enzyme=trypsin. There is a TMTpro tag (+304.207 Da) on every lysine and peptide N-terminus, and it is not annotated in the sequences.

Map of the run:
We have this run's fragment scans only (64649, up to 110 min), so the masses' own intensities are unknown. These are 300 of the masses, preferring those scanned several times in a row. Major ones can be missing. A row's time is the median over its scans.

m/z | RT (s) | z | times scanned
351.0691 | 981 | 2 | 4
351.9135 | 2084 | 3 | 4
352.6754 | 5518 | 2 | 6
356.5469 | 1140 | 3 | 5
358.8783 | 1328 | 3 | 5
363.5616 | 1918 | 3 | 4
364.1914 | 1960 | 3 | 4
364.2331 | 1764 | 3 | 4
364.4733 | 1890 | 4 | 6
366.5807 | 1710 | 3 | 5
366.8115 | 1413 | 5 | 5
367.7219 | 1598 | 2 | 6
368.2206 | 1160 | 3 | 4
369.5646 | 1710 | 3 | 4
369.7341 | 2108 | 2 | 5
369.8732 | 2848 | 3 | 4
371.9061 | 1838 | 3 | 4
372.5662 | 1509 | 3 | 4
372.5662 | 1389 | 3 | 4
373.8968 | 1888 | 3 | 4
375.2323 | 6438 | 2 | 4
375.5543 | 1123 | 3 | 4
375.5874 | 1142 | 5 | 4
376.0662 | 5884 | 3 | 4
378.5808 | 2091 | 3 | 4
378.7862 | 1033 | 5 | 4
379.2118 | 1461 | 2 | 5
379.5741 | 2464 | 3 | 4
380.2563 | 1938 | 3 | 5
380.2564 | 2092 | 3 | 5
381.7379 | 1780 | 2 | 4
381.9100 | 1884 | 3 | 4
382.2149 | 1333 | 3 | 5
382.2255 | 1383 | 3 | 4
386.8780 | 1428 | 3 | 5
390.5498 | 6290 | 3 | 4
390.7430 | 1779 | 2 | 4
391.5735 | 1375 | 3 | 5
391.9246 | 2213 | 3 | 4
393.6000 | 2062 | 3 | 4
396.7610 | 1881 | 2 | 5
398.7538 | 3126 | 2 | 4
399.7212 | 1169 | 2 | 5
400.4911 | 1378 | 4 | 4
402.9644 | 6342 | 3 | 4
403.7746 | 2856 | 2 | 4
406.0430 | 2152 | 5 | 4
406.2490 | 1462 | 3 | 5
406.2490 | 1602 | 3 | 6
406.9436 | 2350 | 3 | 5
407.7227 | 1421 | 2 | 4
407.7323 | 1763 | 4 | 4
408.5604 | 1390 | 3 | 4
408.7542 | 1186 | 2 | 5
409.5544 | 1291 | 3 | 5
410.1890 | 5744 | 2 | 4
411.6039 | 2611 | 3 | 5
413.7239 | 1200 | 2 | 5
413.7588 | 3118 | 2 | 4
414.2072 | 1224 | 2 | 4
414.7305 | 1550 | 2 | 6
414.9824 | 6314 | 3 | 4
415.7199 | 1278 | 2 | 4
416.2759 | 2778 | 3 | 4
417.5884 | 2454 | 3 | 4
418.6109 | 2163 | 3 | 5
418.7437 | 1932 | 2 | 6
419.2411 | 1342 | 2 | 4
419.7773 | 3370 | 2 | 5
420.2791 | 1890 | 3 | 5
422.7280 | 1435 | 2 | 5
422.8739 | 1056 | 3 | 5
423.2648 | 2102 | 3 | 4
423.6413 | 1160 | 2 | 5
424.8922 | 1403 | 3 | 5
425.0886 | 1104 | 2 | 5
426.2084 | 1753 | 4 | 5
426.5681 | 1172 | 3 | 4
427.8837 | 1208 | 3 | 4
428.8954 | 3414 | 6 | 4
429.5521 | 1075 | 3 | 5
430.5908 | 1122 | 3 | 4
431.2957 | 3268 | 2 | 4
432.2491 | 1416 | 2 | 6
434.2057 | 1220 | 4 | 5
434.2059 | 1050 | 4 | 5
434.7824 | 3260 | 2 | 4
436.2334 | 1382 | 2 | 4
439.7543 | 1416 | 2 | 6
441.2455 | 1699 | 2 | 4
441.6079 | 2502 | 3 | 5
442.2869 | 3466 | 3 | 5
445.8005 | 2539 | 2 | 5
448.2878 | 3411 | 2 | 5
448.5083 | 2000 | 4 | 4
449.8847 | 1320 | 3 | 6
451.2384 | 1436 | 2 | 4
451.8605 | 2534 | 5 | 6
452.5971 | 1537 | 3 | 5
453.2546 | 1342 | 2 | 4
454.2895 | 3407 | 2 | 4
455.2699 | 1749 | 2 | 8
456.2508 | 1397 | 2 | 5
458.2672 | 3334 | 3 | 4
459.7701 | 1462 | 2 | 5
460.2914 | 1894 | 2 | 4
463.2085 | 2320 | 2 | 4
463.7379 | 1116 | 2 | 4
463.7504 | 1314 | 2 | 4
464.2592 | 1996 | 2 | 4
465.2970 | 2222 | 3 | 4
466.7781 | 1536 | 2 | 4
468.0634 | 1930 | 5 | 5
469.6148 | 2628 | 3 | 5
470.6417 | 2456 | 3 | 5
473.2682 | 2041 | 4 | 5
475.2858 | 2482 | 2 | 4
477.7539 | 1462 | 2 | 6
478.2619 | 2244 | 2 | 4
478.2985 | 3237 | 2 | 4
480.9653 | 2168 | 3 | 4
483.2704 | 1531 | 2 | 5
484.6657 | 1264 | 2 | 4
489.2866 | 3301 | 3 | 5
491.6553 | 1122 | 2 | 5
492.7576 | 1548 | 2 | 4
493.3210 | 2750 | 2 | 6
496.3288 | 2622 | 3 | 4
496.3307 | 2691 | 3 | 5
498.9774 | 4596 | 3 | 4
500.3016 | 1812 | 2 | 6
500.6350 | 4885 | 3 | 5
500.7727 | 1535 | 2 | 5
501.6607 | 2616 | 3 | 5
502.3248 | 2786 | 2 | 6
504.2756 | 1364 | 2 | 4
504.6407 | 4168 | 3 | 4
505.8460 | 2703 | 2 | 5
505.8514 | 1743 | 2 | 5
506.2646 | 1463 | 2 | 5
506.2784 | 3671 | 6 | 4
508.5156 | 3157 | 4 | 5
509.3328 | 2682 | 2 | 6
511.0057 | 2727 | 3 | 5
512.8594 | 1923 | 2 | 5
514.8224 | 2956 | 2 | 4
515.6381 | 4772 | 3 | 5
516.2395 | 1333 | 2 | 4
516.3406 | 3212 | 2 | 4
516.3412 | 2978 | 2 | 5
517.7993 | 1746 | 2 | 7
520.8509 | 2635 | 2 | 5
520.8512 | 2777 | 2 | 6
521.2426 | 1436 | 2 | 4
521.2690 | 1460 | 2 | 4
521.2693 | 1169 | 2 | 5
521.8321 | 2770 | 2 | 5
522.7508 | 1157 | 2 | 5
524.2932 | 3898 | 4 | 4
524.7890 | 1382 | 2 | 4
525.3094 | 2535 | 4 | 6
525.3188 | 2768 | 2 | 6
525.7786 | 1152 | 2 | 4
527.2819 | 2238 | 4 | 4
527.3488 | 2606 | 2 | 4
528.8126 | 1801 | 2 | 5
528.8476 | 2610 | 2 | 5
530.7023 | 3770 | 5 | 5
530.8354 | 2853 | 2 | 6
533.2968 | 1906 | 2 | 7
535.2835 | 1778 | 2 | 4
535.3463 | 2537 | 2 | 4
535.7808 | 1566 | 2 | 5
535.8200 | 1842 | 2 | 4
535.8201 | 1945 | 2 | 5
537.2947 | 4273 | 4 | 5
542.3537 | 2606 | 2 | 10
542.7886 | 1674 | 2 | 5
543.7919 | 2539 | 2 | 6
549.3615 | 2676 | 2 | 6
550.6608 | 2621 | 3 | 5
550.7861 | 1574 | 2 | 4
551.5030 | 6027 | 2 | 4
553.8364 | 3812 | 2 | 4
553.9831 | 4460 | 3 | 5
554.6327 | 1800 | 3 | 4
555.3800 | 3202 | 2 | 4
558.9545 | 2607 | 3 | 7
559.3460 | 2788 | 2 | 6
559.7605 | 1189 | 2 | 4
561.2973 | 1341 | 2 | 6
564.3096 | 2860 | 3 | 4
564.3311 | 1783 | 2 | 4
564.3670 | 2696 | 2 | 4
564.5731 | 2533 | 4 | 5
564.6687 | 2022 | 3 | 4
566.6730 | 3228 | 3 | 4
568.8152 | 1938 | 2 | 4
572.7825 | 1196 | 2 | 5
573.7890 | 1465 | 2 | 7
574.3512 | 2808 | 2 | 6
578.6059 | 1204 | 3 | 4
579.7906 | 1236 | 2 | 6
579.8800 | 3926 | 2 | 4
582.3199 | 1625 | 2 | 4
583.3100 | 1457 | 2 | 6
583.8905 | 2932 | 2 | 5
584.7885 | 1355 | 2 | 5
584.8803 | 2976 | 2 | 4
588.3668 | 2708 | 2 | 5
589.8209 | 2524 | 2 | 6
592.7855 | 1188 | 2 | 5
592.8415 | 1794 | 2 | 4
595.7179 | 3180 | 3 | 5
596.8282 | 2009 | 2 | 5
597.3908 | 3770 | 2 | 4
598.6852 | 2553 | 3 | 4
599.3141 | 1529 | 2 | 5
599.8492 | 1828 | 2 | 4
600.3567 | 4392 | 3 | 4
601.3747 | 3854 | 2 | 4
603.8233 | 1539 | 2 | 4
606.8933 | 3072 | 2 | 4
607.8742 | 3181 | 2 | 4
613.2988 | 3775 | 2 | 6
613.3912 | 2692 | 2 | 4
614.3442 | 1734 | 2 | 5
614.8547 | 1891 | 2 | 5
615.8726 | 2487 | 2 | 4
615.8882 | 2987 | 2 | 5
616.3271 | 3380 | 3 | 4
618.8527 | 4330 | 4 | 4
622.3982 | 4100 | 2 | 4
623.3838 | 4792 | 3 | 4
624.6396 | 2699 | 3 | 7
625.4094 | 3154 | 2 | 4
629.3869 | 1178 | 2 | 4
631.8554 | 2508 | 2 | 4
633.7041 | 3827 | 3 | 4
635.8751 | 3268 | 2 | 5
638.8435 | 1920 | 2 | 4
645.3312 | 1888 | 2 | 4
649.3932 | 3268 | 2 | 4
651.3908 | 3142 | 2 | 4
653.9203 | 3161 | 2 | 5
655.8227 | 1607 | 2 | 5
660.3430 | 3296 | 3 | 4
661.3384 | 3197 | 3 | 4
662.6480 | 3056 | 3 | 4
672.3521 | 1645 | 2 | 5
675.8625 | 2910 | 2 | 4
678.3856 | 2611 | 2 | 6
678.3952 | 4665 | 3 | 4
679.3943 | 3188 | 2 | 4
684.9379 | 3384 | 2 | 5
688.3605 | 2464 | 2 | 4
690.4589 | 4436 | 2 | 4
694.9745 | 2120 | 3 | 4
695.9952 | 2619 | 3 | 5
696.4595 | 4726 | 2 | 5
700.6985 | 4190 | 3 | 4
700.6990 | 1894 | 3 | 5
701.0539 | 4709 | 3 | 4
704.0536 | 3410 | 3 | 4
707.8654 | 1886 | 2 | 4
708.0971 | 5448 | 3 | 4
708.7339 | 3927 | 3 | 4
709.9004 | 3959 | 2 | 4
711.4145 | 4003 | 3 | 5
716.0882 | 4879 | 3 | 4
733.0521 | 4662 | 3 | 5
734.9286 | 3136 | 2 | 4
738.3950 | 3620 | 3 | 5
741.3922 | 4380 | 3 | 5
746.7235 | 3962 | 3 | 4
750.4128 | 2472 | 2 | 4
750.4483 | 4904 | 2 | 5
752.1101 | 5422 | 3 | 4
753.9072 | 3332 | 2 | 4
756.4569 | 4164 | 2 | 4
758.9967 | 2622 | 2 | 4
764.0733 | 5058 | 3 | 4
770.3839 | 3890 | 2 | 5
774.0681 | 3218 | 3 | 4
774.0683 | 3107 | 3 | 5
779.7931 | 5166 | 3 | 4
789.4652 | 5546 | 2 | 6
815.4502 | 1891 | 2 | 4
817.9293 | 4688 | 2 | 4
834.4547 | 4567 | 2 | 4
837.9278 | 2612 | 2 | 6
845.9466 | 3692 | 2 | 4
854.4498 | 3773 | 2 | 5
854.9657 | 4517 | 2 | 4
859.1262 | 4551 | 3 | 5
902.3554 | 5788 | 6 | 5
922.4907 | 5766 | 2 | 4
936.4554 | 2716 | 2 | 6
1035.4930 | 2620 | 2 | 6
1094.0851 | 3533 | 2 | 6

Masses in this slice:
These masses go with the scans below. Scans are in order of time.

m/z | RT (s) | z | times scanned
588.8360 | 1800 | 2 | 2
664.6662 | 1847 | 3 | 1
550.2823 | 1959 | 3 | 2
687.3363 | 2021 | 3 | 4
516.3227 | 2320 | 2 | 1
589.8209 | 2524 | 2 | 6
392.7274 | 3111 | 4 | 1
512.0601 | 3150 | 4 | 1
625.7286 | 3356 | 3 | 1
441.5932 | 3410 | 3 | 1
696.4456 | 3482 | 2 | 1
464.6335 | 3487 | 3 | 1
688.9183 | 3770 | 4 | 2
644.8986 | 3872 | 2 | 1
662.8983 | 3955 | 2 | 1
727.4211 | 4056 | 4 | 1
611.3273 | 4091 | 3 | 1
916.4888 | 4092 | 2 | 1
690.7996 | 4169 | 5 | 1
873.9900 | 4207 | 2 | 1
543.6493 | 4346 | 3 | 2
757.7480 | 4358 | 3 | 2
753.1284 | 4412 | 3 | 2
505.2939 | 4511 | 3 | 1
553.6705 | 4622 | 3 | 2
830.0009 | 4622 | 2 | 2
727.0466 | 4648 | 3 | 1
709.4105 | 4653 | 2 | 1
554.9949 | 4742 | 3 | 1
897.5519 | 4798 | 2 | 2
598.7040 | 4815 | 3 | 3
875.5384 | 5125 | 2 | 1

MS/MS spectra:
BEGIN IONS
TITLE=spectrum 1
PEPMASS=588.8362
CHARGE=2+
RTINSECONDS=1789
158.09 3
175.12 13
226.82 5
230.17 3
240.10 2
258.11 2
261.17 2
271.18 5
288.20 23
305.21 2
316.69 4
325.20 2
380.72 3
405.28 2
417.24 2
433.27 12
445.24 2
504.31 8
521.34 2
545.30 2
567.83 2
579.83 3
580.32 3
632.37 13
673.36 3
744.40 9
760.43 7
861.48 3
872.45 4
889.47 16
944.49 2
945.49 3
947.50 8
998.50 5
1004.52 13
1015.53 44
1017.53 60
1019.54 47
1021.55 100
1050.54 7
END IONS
ID: QAQQELR, 99%
Identified fragments:
* 158.09 = y1-NH3
* 175.12 = y1
* 271.18 = y2-NH3
* 288.20 = y2
* 305.21 = intact tag
* 405.28 = a1
* 417.24 = y3
* 433.27 = b1
* 504.31 = b2
* 545.30 = y4
* 579.83 = parent-H2O++
* 580.32 = parent-NH3++
* 632.37 = b3
* 673.36 = y5
* 744.40 = y6
* 760.43 = b4
* 861.48 = a5
* 889.47 = b5

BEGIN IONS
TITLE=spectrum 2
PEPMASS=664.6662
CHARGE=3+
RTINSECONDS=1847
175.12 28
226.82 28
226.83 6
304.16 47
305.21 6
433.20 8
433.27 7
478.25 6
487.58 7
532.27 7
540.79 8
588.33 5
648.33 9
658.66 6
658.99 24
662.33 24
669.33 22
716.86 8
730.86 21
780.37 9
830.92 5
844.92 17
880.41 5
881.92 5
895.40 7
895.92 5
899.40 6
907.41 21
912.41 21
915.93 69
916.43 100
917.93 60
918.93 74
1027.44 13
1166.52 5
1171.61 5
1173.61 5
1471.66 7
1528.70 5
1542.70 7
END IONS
ID: QAGTFRDNEHVEER, 99%
Identified fragments:
* 175.12 = y1
* 304.16 = y2
* 305.21 = intact tag
* 433.20 = y3
* 433.27 = b1
* 532.27 = y4
* 540.79 = b7++
* 658.66 = parent-H2O+++
* 658.99 = parent-NH3+++
* 662.33 = b9++
* 669.33 = y5
* 730.86 = b10++
* 844.92 = b12++
* 895.40 = y7-NH3
* 912.41 = y7
* 1027.44 = y8
* 1166.52 = y9-NH3
* 1471.66 = y12-NH3
* 1542.70 = y13-NH3

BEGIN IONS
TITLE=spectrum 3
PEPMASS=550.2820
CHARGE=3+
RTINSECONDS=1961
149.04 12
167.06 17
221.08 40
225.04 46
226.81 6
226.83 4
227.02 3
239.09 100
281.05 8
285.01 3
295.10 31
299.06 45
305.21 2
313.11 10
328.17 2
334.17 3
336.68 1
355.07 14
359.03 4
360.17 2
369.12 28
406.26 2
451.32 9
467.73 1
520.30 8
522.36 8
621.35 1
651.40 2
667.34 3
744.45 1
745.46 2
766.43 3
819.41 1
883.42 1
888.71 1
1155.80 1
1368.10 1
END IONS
ID: TNM[Oxidation]SEDEAK, 90%
Identified fragments:
* 305.21 = intact tag
* 328.17 = y6+++
* 406.26 = b1
* 451.32 = y1
* 520.30 = b2
* 522.36 = y2
* 651.40 = y3
* 667.34 = b3
* 766.43 = y4
* 883.42 = b5

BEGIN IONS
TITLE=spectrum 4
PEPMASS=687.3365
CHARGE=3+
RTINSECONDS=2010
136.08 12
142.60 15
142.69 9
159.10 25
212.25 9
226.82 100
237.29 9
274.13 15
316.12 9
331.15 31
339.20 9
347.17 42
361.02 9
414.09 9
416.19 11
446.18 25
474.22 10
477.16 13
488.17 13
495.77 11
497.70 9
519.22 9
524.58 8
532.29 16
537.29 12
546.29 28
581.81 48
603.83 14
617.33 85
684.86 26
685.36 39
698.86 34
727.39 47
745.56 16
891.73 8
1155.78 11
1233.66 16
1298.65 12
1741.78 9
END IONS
ID: unassigned

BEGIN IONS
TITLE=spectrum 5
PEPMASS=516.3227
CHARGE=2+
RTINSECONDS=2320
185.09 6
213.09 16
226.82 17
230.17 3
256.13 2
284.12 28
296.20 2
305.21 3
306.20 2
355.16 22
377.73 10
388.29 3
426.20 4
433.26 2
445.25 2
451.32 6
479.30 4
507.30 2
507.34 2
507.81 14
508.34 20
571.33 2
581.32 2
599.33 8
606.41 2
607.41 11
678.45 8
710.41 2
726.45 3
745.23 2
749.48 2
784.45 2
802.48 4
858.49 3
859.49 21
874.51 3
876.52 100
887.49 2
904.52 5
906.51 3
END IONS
ID: no reliable match

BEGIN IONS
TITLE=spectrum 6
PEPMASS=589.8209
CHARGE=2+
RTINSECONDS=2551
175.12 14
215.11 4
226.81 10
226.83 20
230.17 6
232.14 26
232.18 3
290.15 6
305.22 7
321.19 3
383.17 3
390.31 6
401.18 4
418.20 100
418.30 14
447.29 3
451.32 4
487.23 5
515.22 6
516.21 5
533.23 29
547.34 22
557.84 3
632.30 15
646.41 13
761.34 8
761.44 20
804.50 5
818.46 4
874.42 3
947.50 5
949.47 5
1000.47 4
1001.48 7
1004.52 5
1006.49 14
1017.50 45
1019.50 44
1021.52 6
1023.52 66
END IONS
ID: LEVNEDR, 99%
Identified fragments:
* 175.12 = y1
* 290.15 = y2
* 305.22 = intact tag
* 390.31 = a1
* 401.18 = y3-H2O
* 418.30 = b1
* 515.22 = y4-H2O
* 516.21 = y4-NH3
* 533.23 = y4
* 547.34 = b2
* 632.30 = y5
* 646.41 = b3
* 761.34 = y6
* 1004.52 = b6

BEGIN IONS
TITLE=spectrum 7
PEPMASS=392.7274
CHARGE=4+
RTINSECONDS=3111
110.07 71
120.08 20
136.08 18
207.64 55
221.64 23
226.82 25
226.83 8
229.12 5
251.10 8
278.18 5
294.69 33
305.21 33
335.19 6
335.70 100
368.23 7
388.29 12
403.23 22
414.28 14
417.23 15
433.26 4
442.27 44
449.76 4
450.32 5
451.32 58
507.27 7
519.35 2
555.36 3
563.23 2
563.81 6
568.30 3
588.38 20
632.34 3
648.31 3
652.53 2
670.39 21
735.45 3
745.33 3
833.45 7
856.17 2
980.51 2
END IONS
ID: HLDYFHK, 99%
Identified fragments:
* 110.07 = immonium H
* 120.08 = immonium F
* 136.08 = immonium Y
* 221.64 = b1++
* 229.12 = int. LD
* 278.18 = b2++
* 294.69 = y2++
* 305.21 = intact tag
* 335.70 = b3++
* 368.23 = y3++
* 414.28 = a1
* 417.23 = b4++
* 442.27 = b1
* 449.76 = y4++
* 451.32 = y1
* 507.27 = y5++
* 555.36 = b2
* 563.23 = int. DYFH
* 563.81 = y6++
* 588.38 = y2
* 670.39 = b3
* 735.45 = y3
* 833.45 = b4
* 980.51 = b5

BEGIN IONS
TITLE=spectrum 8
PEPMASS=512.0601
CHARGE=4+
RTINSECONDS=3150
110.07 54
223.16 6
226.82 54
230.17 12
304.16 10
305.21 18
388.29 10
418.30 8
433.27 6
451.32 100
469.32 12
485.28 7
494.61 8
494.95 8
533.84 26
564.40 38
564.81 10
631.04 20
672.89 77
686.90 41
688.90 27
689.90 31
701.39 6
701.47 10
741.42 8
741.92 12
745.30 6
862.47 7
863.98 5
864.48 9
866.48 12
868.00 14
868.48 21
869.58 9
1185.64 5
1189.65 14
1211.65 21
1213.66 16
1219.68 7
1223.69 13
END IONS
ID: LSKEYDHIK, 99%
Identified fragments:
* 110.07 = immonium H
* 305.21 = intact tag
* 418.30 = b1
* 451.32 = y1
* 469.32 = b3++
* 494.61 = b7+++
* 494.95 = b7+++ M+1
* 533.84 = b4++
* 564.40 = y2
* 672.89 = b6++
* 701.47 = y3
* 741.42 = b7++
* 741.92 = b7++ M+1

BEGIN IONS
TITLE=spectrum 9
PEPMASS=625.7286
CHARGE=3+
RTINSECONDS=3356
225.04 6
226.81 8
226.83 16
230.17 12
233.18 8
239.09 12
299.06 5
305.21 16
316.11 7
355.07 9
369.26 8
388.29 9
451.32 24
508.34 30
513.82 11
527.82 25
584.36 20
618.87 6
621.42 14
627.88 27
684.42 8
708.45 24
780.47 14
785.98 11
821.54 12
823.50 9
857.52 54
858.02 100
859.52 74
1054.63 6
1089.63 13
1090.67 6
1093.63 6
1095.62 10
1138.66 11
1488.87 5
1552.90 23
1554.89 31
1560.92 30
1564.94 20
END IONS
ID: KTSELSLGK, 99%
Identified fragments:
* 305.21 = intact tag
* 369.26 = b1++
* 451.32 = y1
* 508.34 = y2
* 527.82 = b4++
* 584.36 = b5++
* 618.87 = b6-H2O++
* 621.42 = y3
* 627.88 = b6++
* 684.42 = b7++
* 708.45 = y4
* 821.54 = y5
* 1054.63 = b4
* 1138.66 = y8

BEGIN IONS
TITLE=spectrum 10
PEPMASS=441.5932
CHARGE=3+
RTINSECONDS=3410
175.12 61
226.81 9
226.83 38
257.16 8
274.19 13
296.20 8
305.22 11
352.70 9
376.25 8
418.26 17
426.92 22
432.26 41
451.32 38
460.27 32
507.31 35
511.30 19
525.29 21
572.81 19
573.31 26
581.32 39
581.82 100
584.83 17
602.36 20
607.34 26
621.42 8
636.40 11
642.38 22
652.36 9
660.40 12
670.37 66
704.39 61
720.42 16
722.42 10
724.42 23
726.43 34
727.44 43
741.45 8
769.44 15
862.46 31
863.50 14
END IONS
ID: RGTPFWVR, 99%
Identified fragments:
* 175.12 = y1
* 257.16 = y2-NH3
* 274.19 = y2
* 305.22 = intact tag
* 352.70 = y5++
* 432.26 = b5++
* 460.27 = y3
* 525.29 = b6++
* 602.36 = b3-NH3
* 607.34 = y4
* 704.39 = y5
* 862.46 = y7
* 863.50 = b5

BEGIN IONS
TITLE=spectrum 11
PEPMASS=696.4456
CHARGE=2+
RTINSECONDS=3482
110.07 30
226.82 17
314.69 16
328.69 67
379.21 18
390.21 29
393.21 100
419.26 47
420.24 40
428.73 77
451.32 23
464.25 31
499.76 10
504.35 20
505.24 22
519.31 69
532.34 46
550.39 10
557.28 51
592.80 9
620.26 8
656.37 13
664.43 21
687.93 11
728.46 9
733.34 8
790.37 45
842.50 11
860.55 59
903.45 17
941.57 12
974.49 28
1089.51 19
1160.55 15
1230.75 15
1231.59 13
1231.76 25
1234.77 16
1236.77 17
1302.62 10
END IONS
ID: NIPVNVK, 99%
Identified fragments:
* 419.26 = b1
* 451.32 = y1
* 504.35 = a2
* 532.34 = b2
* 550.39 = y2
* 664.43 = y3
* 687.93 = parent-NH3++
* 728.46 = b4
* 842.50 = b5
* 860.55 = y5
* 941.57 = b6
Probably co-isolated: DVHEAAADALGLDDSQR (3+), giving y3 390.21, y4 505.24, b2 519.31, y5 620.26, b3 656.37, y6 733.34, y7 790.37, y8 903.45, y9 974.49, y10 1089.51, y11 1160.55, y12 1231.59, y13 1302.62

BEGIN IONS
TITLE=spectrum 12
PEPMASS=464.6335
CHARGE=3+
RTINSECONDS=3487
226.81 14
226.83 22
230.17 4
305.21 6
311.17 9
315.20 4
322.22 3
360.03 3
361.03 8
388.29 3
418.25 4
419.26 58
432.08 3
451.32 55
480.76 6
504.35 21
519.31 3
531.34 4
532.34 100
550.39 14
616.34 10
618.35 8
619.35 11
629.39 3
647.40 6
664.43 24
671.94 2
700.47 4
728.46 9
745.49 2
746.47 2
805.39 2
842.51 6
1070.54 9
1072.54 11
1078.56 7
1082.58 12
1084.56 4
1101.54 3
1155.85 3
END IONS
Same neutral mass as scan 11, at another charge and at about the same time. Recurring here: that scan's b1, b2, b4, b5, y1, y2 and y3.
ID: NIPVNVK, 99%
Identified fragments:
* 305.21 = intact tag
* 311.17 = int. PVN
* 419.26 = b1
* 451.32 = y1
* 504.35 = a2
* 532.34 = b2
* 550.39 = y2
* 629.39 = b3
* 647.40 = y3-NH3
* 664.43 = y3
* 700.47 = a4
* 728.46 = b4
* 746.47 = y4-NH3
* 842.51 = b5

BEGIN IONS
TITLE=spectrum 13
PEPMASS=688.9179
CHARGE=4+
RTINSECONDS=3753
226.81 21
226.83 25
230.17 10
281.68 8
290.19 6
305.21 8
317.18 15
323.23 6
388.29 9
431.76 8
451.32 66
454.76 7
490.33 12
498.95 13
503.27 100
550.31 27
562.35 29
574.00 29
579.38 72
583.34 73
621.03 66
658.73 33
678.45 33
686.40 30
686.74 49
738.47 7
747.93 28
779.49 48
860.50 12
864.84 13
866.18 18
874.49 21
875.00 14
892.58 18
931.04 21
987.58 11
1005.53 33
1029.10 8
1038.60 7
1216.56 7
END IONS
ID: RGDGSIN[Deamidated]GKPGVILTVQK, 95%
Identified fragments:
* 281.68 = y2-NH3++
* 290.19 = y2++
* 305.21 = intact tag
* 317.18 = b3++
* 451.32 = y1
* 490.33 = int. GK
* 498.95 = b9+++
* 503.27 = b7++
* 550.31 = b11+++
* 562.35 = y2-NH3
* 579.38 = y2
* 583.34 = b12+++
* 621.03 = b13+++
* 658.73 = b14+++
* 678.45 = y3
* 747.93 = b9++
* 779.49 = y4
* 892.58 = y5
* 931.04 = b13++
* 987.58 = b14++
* 1005.53 = b7
* 1029.10 = b15-H2O++

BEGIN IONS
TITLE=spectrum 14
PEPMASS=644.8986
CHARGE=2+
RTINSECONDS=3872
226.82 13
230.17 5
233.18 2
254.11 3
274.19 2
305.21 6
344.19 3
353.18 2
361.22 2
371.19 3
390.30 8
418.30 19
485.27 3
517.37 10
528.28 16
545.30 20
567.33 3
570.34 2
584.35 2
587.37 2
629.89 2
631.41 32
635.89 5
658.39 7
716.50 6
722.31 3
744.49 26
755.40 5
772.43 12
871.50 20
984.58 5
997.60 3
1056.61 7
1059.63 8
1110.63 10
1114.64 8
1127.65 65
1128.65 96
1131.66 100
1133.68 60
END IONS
ID: LVNIPSSVR, 90%; or IVNIPSSVR, 5%
Identified fragments (first sequence):
* 274.19 = y2
* 305.21 = intact tag
* 344.19 = y3-NH3
* 361.22 = y3
* 371.19 = int. PSSV
* 390.30 = a1
* 418.30 = b1
* 517.37 = b2
* 528.28 = y5-NH3
* 545.30 = y5
* 631.41 = b3
* 635.89 = parent-H2O++
* 658.39 = y6
* 716.50 = a4
* 744.49 = b4
* 755.40 = y7-NH3
* 772.43 = y7
* 871.50 = y8
* 997.60 = b7-H2O

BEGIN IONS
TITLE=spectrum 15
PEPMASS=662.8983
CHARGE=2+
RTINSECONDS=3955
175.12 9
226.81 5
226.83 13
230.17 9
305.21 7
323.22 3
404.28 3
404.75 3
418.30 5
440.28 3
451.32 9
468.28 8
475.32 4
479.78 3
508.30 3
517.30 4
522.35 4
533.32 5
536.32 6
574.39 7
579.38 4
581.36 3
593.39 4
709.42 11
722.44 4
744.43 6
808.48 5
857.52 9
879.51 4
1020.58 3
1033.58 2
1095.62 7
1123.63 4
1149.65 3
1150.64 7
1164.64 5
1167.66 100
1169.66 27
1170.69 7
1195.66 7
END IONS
ID: YLGAVAATVR, 99%
Identified fragments:
* 175.12 = y1
* 305.21 = intact tag
* 440.28 = a1
* 468.28 = b1
* 517.30 = y5
* 581.36 = b2
* 709.42 = b4
* 744.43 = y8
* 808.48 = b5
* 857.52 = y9
* 879.51 = b6
* 1033.58 = b8-H2O

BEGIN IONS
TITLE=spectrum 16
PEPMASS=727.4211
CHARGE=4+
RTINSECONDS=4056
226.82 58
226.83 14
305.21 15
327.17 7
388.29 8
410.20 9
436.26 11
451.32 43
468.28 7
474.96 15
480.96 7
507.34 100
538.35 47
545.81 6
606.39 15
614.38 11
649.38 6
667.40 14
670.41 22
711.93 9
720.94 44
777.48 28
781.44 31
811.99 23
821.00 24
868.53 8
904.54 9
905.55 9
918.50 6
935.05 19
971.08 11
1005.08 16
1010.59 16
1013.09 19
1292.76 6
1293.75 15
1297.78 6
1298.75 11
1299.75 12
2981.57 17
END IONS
ID: YIKPTQTISIDASVNESK, 99%
Identified fragments:
* 305.21 = intact tag
* 327.17 = int. PTQ
* 451.32 = y1
* 468.28 = b1
* 507.34 = b3++
* 538.35 = y2
* 606.39 = b5++
* 649.38 = y3-H2O
* 667.40 = y3
* 670.41 = b6++
* 711.93 = b7-H2O++
* 720.94 = b7++
* 777.48 = b8++
* 781.44 = y4
* 811.99 = b9-H2O++
* 821.00 = b9++
* 868.53 = b10-H2O++
* 935.05 = b11++
* 1005.08 = b13-H2O++

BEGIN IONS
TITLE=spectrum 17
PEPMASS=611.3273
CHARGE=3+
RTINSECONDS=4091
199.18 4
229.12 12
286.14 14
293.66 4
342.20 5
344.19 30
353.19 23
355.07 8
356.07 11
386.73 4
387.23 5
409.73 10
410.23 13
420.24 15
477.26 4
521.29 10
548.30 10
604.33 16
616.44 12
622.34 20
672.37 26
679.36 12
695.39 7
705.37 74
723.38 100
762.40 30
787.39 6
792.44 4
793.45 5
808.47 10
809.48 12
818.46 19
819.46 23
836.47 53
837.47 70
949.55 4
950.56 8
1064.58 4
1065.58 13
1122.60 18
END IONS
ID: GDAVDIAVDPIEGTR, 90%
Identified fragments:
* 477.26 = b2
* 548.30 = b3
* 672.37 = y6
* 762.40 = b5
* 787.39 = y7

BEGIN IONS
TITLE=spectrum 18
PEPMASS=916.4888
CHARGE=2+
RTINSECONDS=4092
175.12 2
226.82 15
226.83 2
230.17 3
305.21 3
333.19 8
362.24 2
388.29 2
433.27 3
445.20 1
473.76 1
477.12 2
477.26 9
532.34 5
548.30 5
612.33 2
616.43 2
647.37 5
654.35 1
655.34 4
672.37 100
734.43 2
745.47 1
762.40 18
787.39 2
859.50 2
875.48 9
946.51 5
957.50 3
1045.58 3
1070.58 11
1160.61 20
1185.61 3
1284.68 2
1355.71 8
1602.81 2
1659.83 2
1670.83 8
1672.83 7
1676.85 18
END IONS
Same neutral mass as scan 17, at another charge and at about the same time. Recurring here: scan 17's b2, b3, b5, y6 and y7.
ID: GDAVDIAVDPIEGTR, 99%
Identified fragments:
* 175.12 = y1
* 305.21 = intact tag
* 333.19 = y3
* 362.24 = b1
* 445.20 = y4-NH3
* 477.26 = b2
* 548.30 = b3
* 647.37 = b4
* 654.35 = y6-H2O
* 655.34 = y6-NH3
* 672.37 = y6
* 762.40 = b5
* 787.39 = y7
* 875.48 = b6
* 946.51 = b7
* 957.50 = y9
* 1045.58 = b8
* 1070.58 = y10
* 1160.61 = b9
* 1185.61 = y11
* 1284.68 = y12
* 1355.71 = y13

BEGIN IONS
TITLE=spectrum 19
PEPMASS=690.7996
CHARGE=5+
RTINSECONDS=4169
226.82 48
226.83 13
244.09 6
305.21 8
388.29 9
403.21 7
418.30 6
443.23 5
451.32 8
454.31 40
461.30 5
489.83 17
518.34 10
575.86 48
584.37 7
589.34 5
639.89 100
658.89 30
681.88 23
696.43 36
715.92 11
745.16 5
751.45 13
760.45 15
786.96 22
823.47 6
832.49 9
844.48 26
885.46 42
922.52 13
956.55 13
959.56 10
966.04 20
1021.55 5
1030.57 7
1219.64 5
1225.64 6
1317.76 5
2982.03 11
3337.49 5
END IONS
ID: GLKAGDQIQSGVDAAIKPGNTLPMR, 99%
Identified fragments:
* 244.09 = int. DQ
* 305.21 = intact tag
* 403.21 = y3
* 443.23 = y8++
* 454.31 = b3++
* 489.83 = b4++
* 518.34 = b5++
* 575.86 = b6++
* 639.89 = b7++
* 696.43 = b8++
* 715.92 = y10++
* 751.45 = y11++
* 760.45 = b9++
* 786.96 = y12++
* 832.49 = b11++
* 844.48 = y13++
* 885.46 = y8
* 922.52 = y15++
* 966.04 = y16++
* 1021.55 = y17-NH3++
* 1317.76 = y9

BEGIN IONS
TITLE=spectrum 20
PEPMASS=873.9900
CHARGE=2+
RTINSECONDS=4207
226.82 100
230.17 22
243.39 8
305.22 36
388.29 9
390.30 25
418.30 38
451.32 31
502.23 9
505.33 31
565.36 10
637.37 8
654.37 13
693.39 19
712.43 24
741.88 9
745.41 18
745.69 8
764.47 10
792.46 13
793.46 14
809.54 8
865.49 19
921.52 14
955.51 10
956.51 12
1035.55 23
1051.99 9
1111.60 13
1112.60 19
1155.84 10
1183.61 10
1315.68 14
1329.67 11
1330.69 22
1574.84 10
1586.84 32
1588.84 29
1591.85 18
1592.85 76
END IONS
ID: LSMGVQDFNK, 99%
Identified fragments:
* 305.22 = intact tag
* 390.30 = a1
* 418.30 = b1
* 451.32 = y1
* 505.33 = b2
* 565.36 = y2
* 693.39 = b4
* 712.43 = y3
* 764.47 = a5
* 792.46 = b5
* 955.51 = y5
* 956.51 = y5 M+1
* 1035.55 = b7
* 1111.60 = y7
* 1329.67 = y9

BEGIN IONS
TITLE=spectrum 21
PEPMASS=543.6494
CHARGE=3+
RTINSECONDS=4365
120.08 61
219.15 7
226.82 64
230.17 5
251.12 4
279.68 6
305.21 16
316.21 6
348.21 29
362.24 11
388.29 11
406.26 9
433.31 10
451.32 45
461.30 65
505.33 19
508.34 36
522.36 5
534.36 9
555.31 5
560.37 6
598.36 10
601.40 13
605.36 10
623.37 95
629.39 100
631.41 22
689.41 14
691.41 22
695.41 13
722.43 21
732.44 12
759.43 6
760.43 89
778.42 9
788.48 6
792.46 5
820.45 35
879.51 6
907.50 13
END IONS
ID: GVPAMFVN[Deamidated]GK, 99%
Identified fragments:
* 120.08 = immonium F
* 305.21 = intact tag
* 362.24 = b1
* 433.31 = a2
* 451.32 = y1
* 461.30 = b2
* 508.34 = y2
* 601.40 = a4
* 605.36 = y3-H2O
* 623.37 = y3
* 629.39 = b4
* 722.43 = y4
* 732.44 = a5
* 760.43 = b5
* 879.51 = a6
* 907.50 = b6

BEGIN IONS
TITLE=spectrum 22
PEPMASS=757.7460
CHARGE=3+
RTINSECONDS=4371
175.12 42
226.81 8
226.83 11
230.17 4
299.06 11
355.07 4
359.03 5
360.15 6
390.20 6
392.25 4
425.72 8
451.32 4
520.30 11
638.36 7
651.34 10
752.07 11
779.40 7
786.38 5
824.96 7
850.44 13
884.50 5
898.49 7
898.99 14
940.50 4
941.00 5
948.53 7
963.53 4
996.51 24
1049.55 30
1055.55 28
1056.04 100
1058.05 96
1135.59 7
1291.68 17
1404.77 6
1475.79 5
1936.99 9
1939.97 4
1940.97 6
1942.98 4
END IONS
ID: SQMQAIGVRPIYFVSDR, 99%
Identified fragments:
* 175.12 = y1
* 360.15 = y3-NH3
* 392.25 = b1
* 520.30 = b2
* 638.36 = b9++
* 651.34 = b3
* 752.07 = parent-NH3+++
* 779.40 = b4
* 786.38 = y6
* 824.96 = b12++
* 850.44 = b5
* 898.49 = b13++
* 898.99 = b13++ M+1
* 940.50 = y16++
* 941.00 = y16++ M+1
* 963.53 = b6
* 996.51 = y8
* 1135.59 = y9-NH3
* 1291.68 = y11-NH3
* 1404.77 = y12-NH3
* 1475.79 = y13-NH3

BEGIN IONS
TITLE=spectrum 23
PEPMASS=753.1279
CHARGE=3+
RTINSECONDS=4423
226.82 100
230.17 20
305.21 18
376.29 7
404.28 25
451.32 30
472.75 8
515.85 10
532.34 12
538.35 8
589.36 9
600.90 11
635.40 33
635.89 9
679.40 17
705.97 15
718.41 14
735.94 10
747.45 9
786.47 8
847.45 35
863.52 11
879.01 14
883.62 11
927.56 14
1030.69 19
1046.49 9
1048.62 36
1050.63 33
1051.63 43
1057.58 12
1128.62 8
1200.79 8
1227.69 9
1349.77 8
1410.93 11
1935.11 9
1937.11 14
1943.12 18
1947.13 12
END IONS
ID: VQGEEPLAVFKK, 99%
Identified fragments:
* 305.21 = intact tag
* 376.29 = a1
* 404.28 = b1
* 451.32 = y1
* 515.85 = y3++
* 532.34 = b2
* 589.36 = b3
* 600.90 = y5++
* 705.97 = y7++
* 718.41 = b4
* 747.45 = parent-NH3+++
* 847.45 = b5
* 863.52 = y10++
* 883.62 = y2
* 927.56 = y11++
* 1030.69 = y3
* 1057.58 = b7
* 1128.62 = b8
* 1200.79 = y5
* 1227.69 = b9
* 1410.93 = y7

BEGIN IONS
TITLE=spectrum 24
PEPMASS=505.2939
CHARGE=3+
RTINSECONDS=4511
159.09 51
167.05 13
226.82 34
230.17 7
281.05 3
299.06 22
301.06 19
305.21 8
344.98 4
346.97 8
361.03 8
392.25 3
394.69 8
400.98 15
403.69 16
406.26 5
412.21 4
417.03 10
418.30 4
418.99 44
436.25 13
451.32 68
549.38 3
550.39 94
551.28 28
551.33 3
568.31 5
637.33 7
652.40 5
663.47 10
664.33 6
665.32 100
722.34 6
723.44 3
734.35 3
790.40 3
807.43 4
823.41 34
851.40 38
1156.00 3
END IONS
ID: MDNWIVK, 99%
Identified fragments:
* 159.09 = immonium W
* 305.21 = intact tag
* 436.25 = b1
* 451.32 = y1
* 550.39 = y2
* 551.28 = b2
* 637.33 = a3
* 663.47 = y3
* 665.32 = b3
* 823.41 = a4
* 851.40 = b4

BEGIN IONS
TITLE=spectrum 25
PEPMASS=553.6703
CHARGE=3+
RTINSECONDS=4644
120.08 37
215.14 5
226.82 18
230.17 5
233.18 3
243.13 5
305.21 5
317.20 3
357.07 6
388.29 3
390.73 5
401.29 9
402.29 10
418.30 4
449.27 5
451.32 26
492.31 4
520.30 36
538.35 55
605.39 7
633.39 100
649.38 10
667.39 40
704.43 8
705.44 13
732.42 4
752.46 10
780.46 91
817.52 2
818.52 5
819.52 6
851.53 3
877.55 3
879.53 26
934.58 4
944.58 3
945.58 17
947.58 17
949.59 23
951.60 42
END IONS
ID: GSALFVIESK, 99%
Identified fragments:
* 120.08 = immonium F
* 215.14 = int. IE-CO
* 243.13 = int. IE
* 305.21 = intact tag
* 449.27 = b2
* 451.32 = y1
* 492.31 = a3
* 520.30 = b3
* 538.35 = y2
* 605.39 = a4
* 633.39 = b4
* 649.38 = y9++
* 667.39 = y3
* 752.46 = a5
* 780.46 = b5
* 851.53 = a6
* 879.53 = b6

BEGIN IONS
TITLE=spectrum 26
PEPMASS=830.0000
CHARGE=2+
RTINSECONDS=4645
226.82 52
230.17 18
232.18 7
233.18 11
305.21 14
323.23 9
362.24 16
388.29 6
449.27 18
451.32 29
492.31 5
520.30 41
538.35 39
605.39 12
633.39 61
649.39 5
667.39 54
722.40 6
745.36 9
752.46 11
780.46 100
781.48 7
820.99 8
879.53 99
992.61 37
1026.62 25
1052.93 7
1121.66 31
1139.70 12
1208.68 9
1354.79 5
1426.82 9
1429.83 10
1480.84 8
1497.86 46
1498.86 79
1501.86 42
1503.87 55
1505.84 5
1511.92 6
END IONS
Same neutral mass as scan 25, at another charge and at about the same time. The peaks in common include that scan's b3, b4, b5, b6, y1, y2, y3 and y9++.
ID: GSALFVIESK, 99%
Identified fragments:
* 305.21 = intact tag
* 362.24 = b1
* 449.27 = b2
* 451.32 = y1
* 492.31 = a3
* 520.30 = b3
* 538.35 = y2
* 605.39 = a4
* 633.39 = b4
* 649.39 = y9++
* 667.39 = y3
* 752.46 = a5
* 780.46 = b5
* 820.99 = parent-H2O++
* 879.53 = b6
* 992.61 = b7
* 1026.62 = y6
* 1121.66 = b8
* 1139.70 = y7
* 1208.68 = b9

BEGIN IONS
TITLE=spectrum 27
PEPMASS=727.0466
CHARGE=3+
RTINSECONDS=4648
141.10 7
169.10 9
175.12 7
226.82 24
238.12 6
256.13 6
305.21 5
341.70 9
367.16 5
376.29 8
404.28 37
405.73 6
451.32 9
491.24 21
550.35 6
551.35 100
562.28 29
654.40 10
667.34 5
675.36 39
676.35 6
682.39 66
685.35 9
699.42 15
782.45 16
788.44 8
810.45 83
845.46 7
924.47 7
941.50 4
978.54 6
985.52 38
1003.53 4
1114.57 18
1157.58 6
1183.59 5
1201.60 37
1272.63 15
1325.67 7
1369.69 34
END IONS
ID: VFMQPASEGT[Dehydrated]GIIAGGAMR, 75%; or VFMQPASE[Dehydrated]GTGIIAGGAMR, 10%
Identified fragments (first sequence):
* 141.10 = int. PA-CO
* 169.10 = int. PA
* 175.12 = y1
* 238.12 = int. PAS-H2O
* 256.13 = int. PAS
* 305.21 = intact tag
* 376.29 = a1
* 404.28 = b1
* 491.24 = y5
* 551.35 = b2
* 562.28 = y6
* 654.40 = a3
* 675.36 = y7
* 682.39 = b3
* 685.35 = y15++
* 782.45 = a4
* 788.44 = y8
* 810.45 = b4
* 845.46 = y9
* 978.54 = b6
* 985.52 = y11
* 1114.57 = y12
* 1183.59 = y13-H2O
* 1201.60 = y13
* 1272.63 = y14
* 1369.69 = y15

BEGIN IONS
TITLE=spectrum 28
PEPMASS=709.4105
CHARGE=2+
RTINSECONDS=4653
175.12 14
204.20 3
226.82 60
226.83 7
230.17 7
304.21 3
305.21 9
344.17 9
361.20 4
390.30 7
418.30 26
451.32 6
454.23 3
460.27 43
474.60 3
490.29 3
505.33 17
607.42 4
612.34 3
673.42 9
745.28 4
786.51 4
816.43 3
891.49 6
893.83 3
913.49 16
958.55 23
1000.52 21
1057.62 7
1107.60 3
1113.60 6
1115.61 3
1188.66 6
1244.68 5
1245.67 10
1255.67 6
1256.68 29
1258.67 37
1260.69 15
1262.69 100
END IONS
ID: LSPALGDVWR, 99%
Identified fragments:
* 175.12 = y1
* 305.21 = intact tag
* 344.17 = y2-NH3
* 361.20 = y2
* 390.30 = a1
* 418.30 = b1
* 454.23 = int. PALGD
* 460.27 = y3
* 505.33 = b2
* 673.42 = b4
* 786.51 = b5
* 816.43 = y7
* 913.49 = y8
* 958.55 = b7
* 1000.52 = y9
* 1057.62 = b8

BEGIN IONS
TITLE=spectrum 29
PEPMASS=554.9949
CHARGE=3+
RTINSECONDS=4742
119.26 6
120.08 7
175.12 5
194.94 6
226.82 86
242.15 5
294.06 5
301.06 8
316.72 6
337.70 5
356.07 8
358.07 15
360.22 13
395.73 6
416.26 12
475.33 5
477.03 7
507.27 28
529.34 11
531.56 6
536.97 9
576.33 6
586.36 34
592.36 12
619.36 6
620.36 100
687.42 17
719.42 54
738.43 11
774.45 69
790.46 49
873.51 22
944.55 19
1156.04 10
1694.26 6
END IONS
ID: N[Deamidated]SLVAVSTGLLQR, 95%
Identified fragments:
* 175.12 = y1
* 242.15 = int. LQ
* 416.26 = y3
* 507.27 = b2
* 529.34 = y4
* 586.36 = y5
* 592.36 = a3
* 620.36 = b3
* 687.42 = y6
* 719.42 = b4
* 774.45 = y7
* 790.46 = b5
* 873.51 = y8
* 944.55 = y9

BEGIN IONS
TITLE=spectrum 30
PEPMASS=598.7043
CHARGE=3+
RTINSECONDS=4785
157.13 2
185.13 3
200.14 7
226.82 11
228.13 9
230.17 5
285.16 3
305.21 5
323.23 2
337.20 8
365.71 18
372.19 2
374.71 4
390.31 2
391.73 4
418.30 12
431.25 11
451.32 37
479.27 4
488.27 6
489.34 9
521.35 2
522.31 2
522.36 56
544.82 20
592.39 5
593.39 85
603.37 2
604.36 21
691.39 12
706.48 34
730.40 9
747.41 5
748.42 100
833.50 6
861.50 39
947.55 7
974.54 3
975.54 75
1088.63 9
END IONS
ID: LADSGLNIIAAK, 99%
Identified fragments:
* 157.13 = int. IA-CO
* 185.13 = int. IA
* 200.14 = int. LN-CO
* 228.13 = int. LN
* 285.16 = int. GLN
* 305.21 = intact tag
* 372.19 = int. SGLN
* 390.31 = a1
* 418.30 = b1
* 451.32 = y1
* 489.34 = b2
* 522.36 = y2
* 593.39 = y3
* 604.36 = b3
* 691.39 = b4
* 706.48 = y4
* 730.40 = b5-H2O
* 748.42 = b5
* 833.50 = a6
* 861.50 = b6
* 947.55 = a7
* 975.54 = b7
* 1088.63 = b8

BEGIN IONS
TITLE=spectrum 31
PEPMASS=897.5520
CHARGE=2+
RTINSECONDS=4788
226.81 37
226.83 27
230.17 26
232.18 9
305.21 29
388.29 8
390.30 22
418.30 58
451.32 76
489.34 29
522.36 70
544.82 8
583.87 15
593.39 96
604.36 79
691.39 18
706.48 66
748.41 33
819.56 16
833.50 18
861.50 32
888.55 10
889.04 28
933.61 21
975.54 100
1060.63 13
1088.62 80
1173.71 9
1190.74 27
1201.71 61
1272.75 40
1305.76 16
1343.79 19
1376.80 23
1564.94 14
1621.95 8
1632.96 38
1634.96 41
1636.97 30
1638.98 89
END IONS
Same neutral mass as scan 30, at another charge and at about the same time. Shared peaks include that scan's b5, b6, b7, b8, y1, y2, y3 and y4.
ID: LADSGLNIIAAK, 99%
Identified fragments:
* 305.21 = intact tag
* 390.30 = a1
* 418.30 = b1
* 451.32 = y1
* 489.34 = b2
* 522.36 = y2
* 593.39 = y3
* 604.36 = b3
* 691.39 = b4
* 706.48 = y4
* 748.41 = b5
* 819.56 = y5
* 833.50 = a6
* 861.50 = b6
* 888.55 = parent-H2O++
* 889.04 = parent-NH3++
* 933.61 = y6
* 975.54 = b7
* 1060.63 = a8
* 1088.62 = b8
* 1173.71 = y9-NH3
* 1190.74 = y9
* 1201.71 = b9
* 1272.75 = b10
* 1305.76 = y10
* 1343.79 = b11
* 1376.80 = y11

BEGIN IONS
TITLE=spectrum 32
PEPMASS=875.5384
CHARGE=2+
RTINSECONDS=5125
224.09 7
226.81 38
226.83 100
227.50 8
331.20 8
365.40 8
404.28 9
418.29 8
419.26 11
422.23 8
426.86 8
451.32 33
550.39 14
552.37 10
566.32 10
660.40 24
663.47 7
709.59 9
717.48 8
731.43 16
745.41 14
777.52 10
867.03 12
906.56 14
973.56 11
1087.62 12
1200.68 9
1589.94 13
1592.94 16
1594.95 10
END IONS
ID: NGLAAIENLVK, 99%
Identified fragments:
* 419.26 = b1
* 451.32 = y1
* 550.39 = y2
* 660.40 = b4
* 663.47 = y3
* 731.43 = b5
* 777.52 = y4
* 867.03 = parent-NH3++
* 906.56 = y5
* 973.56 = b7
* 1087.62 = b8
* 1200.68 = b9

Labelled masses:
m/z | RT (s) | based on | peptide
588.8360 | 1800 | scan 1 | QAQQELR
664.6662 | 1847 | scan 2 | QAGTFRDNEHVEER
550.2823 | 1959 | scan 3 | TNM[Oxidation]SEDEAK
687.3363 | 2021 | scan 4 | unlabelled
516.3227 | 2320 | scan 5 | unlabelled
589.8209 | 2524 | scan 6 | LEVNEDR
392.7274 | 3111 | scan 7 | HLDYFHK
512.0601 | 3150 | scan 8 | LSKEYDHIK
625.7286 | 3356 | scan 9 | KTSELSLGK
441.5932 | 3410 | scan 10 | RGTPFWVR
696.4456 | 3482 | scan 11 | NIPVNVK
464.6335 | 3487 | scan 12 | NIPVNVK
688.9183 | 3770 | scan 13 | RGDGSIN[Deamidated]GKPGVILTVQK
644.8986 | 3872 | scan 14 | LVNIPSSVR
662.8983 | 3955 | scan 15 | YLGAVAATVR
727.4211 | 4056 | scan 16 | YIKPTQTISIDASVNESK
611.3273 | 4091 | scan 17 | GDAVDIAVDPIEGTR
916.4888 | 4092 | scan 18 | GDAVDIAVDPIEGTR
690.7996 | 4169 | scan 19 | GLKAGDQIQSGVDAAIKPGNTLPMR
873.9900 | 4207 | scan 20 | LSMGVQDFNK
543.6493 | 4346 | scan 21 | GVPAMFVN[Deamidated]GK
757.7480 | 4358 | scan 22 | SQMQAIGVRPIYFVSDR
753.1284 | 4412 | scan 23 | VQGEEPLAVFKK
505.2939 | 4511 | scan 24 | MDNWIVK
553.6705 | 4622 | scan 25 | GSALFVIESK
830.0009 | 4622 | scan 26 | GSALFVIESK
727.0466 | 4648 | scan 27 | VFMQPASEGT[Dehydrated]GIIAGGAMR (site uncertain)
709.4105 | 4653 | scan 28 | LSPALGDVWR
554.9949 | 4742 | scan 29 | N[Deamidated]SLVAVSTGLLQR
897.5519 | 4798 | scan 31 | LADSGLNIIAAK
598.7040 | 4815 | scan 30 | LADSGLNIIAAK
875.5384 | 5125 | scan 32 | NGLAAIENLVK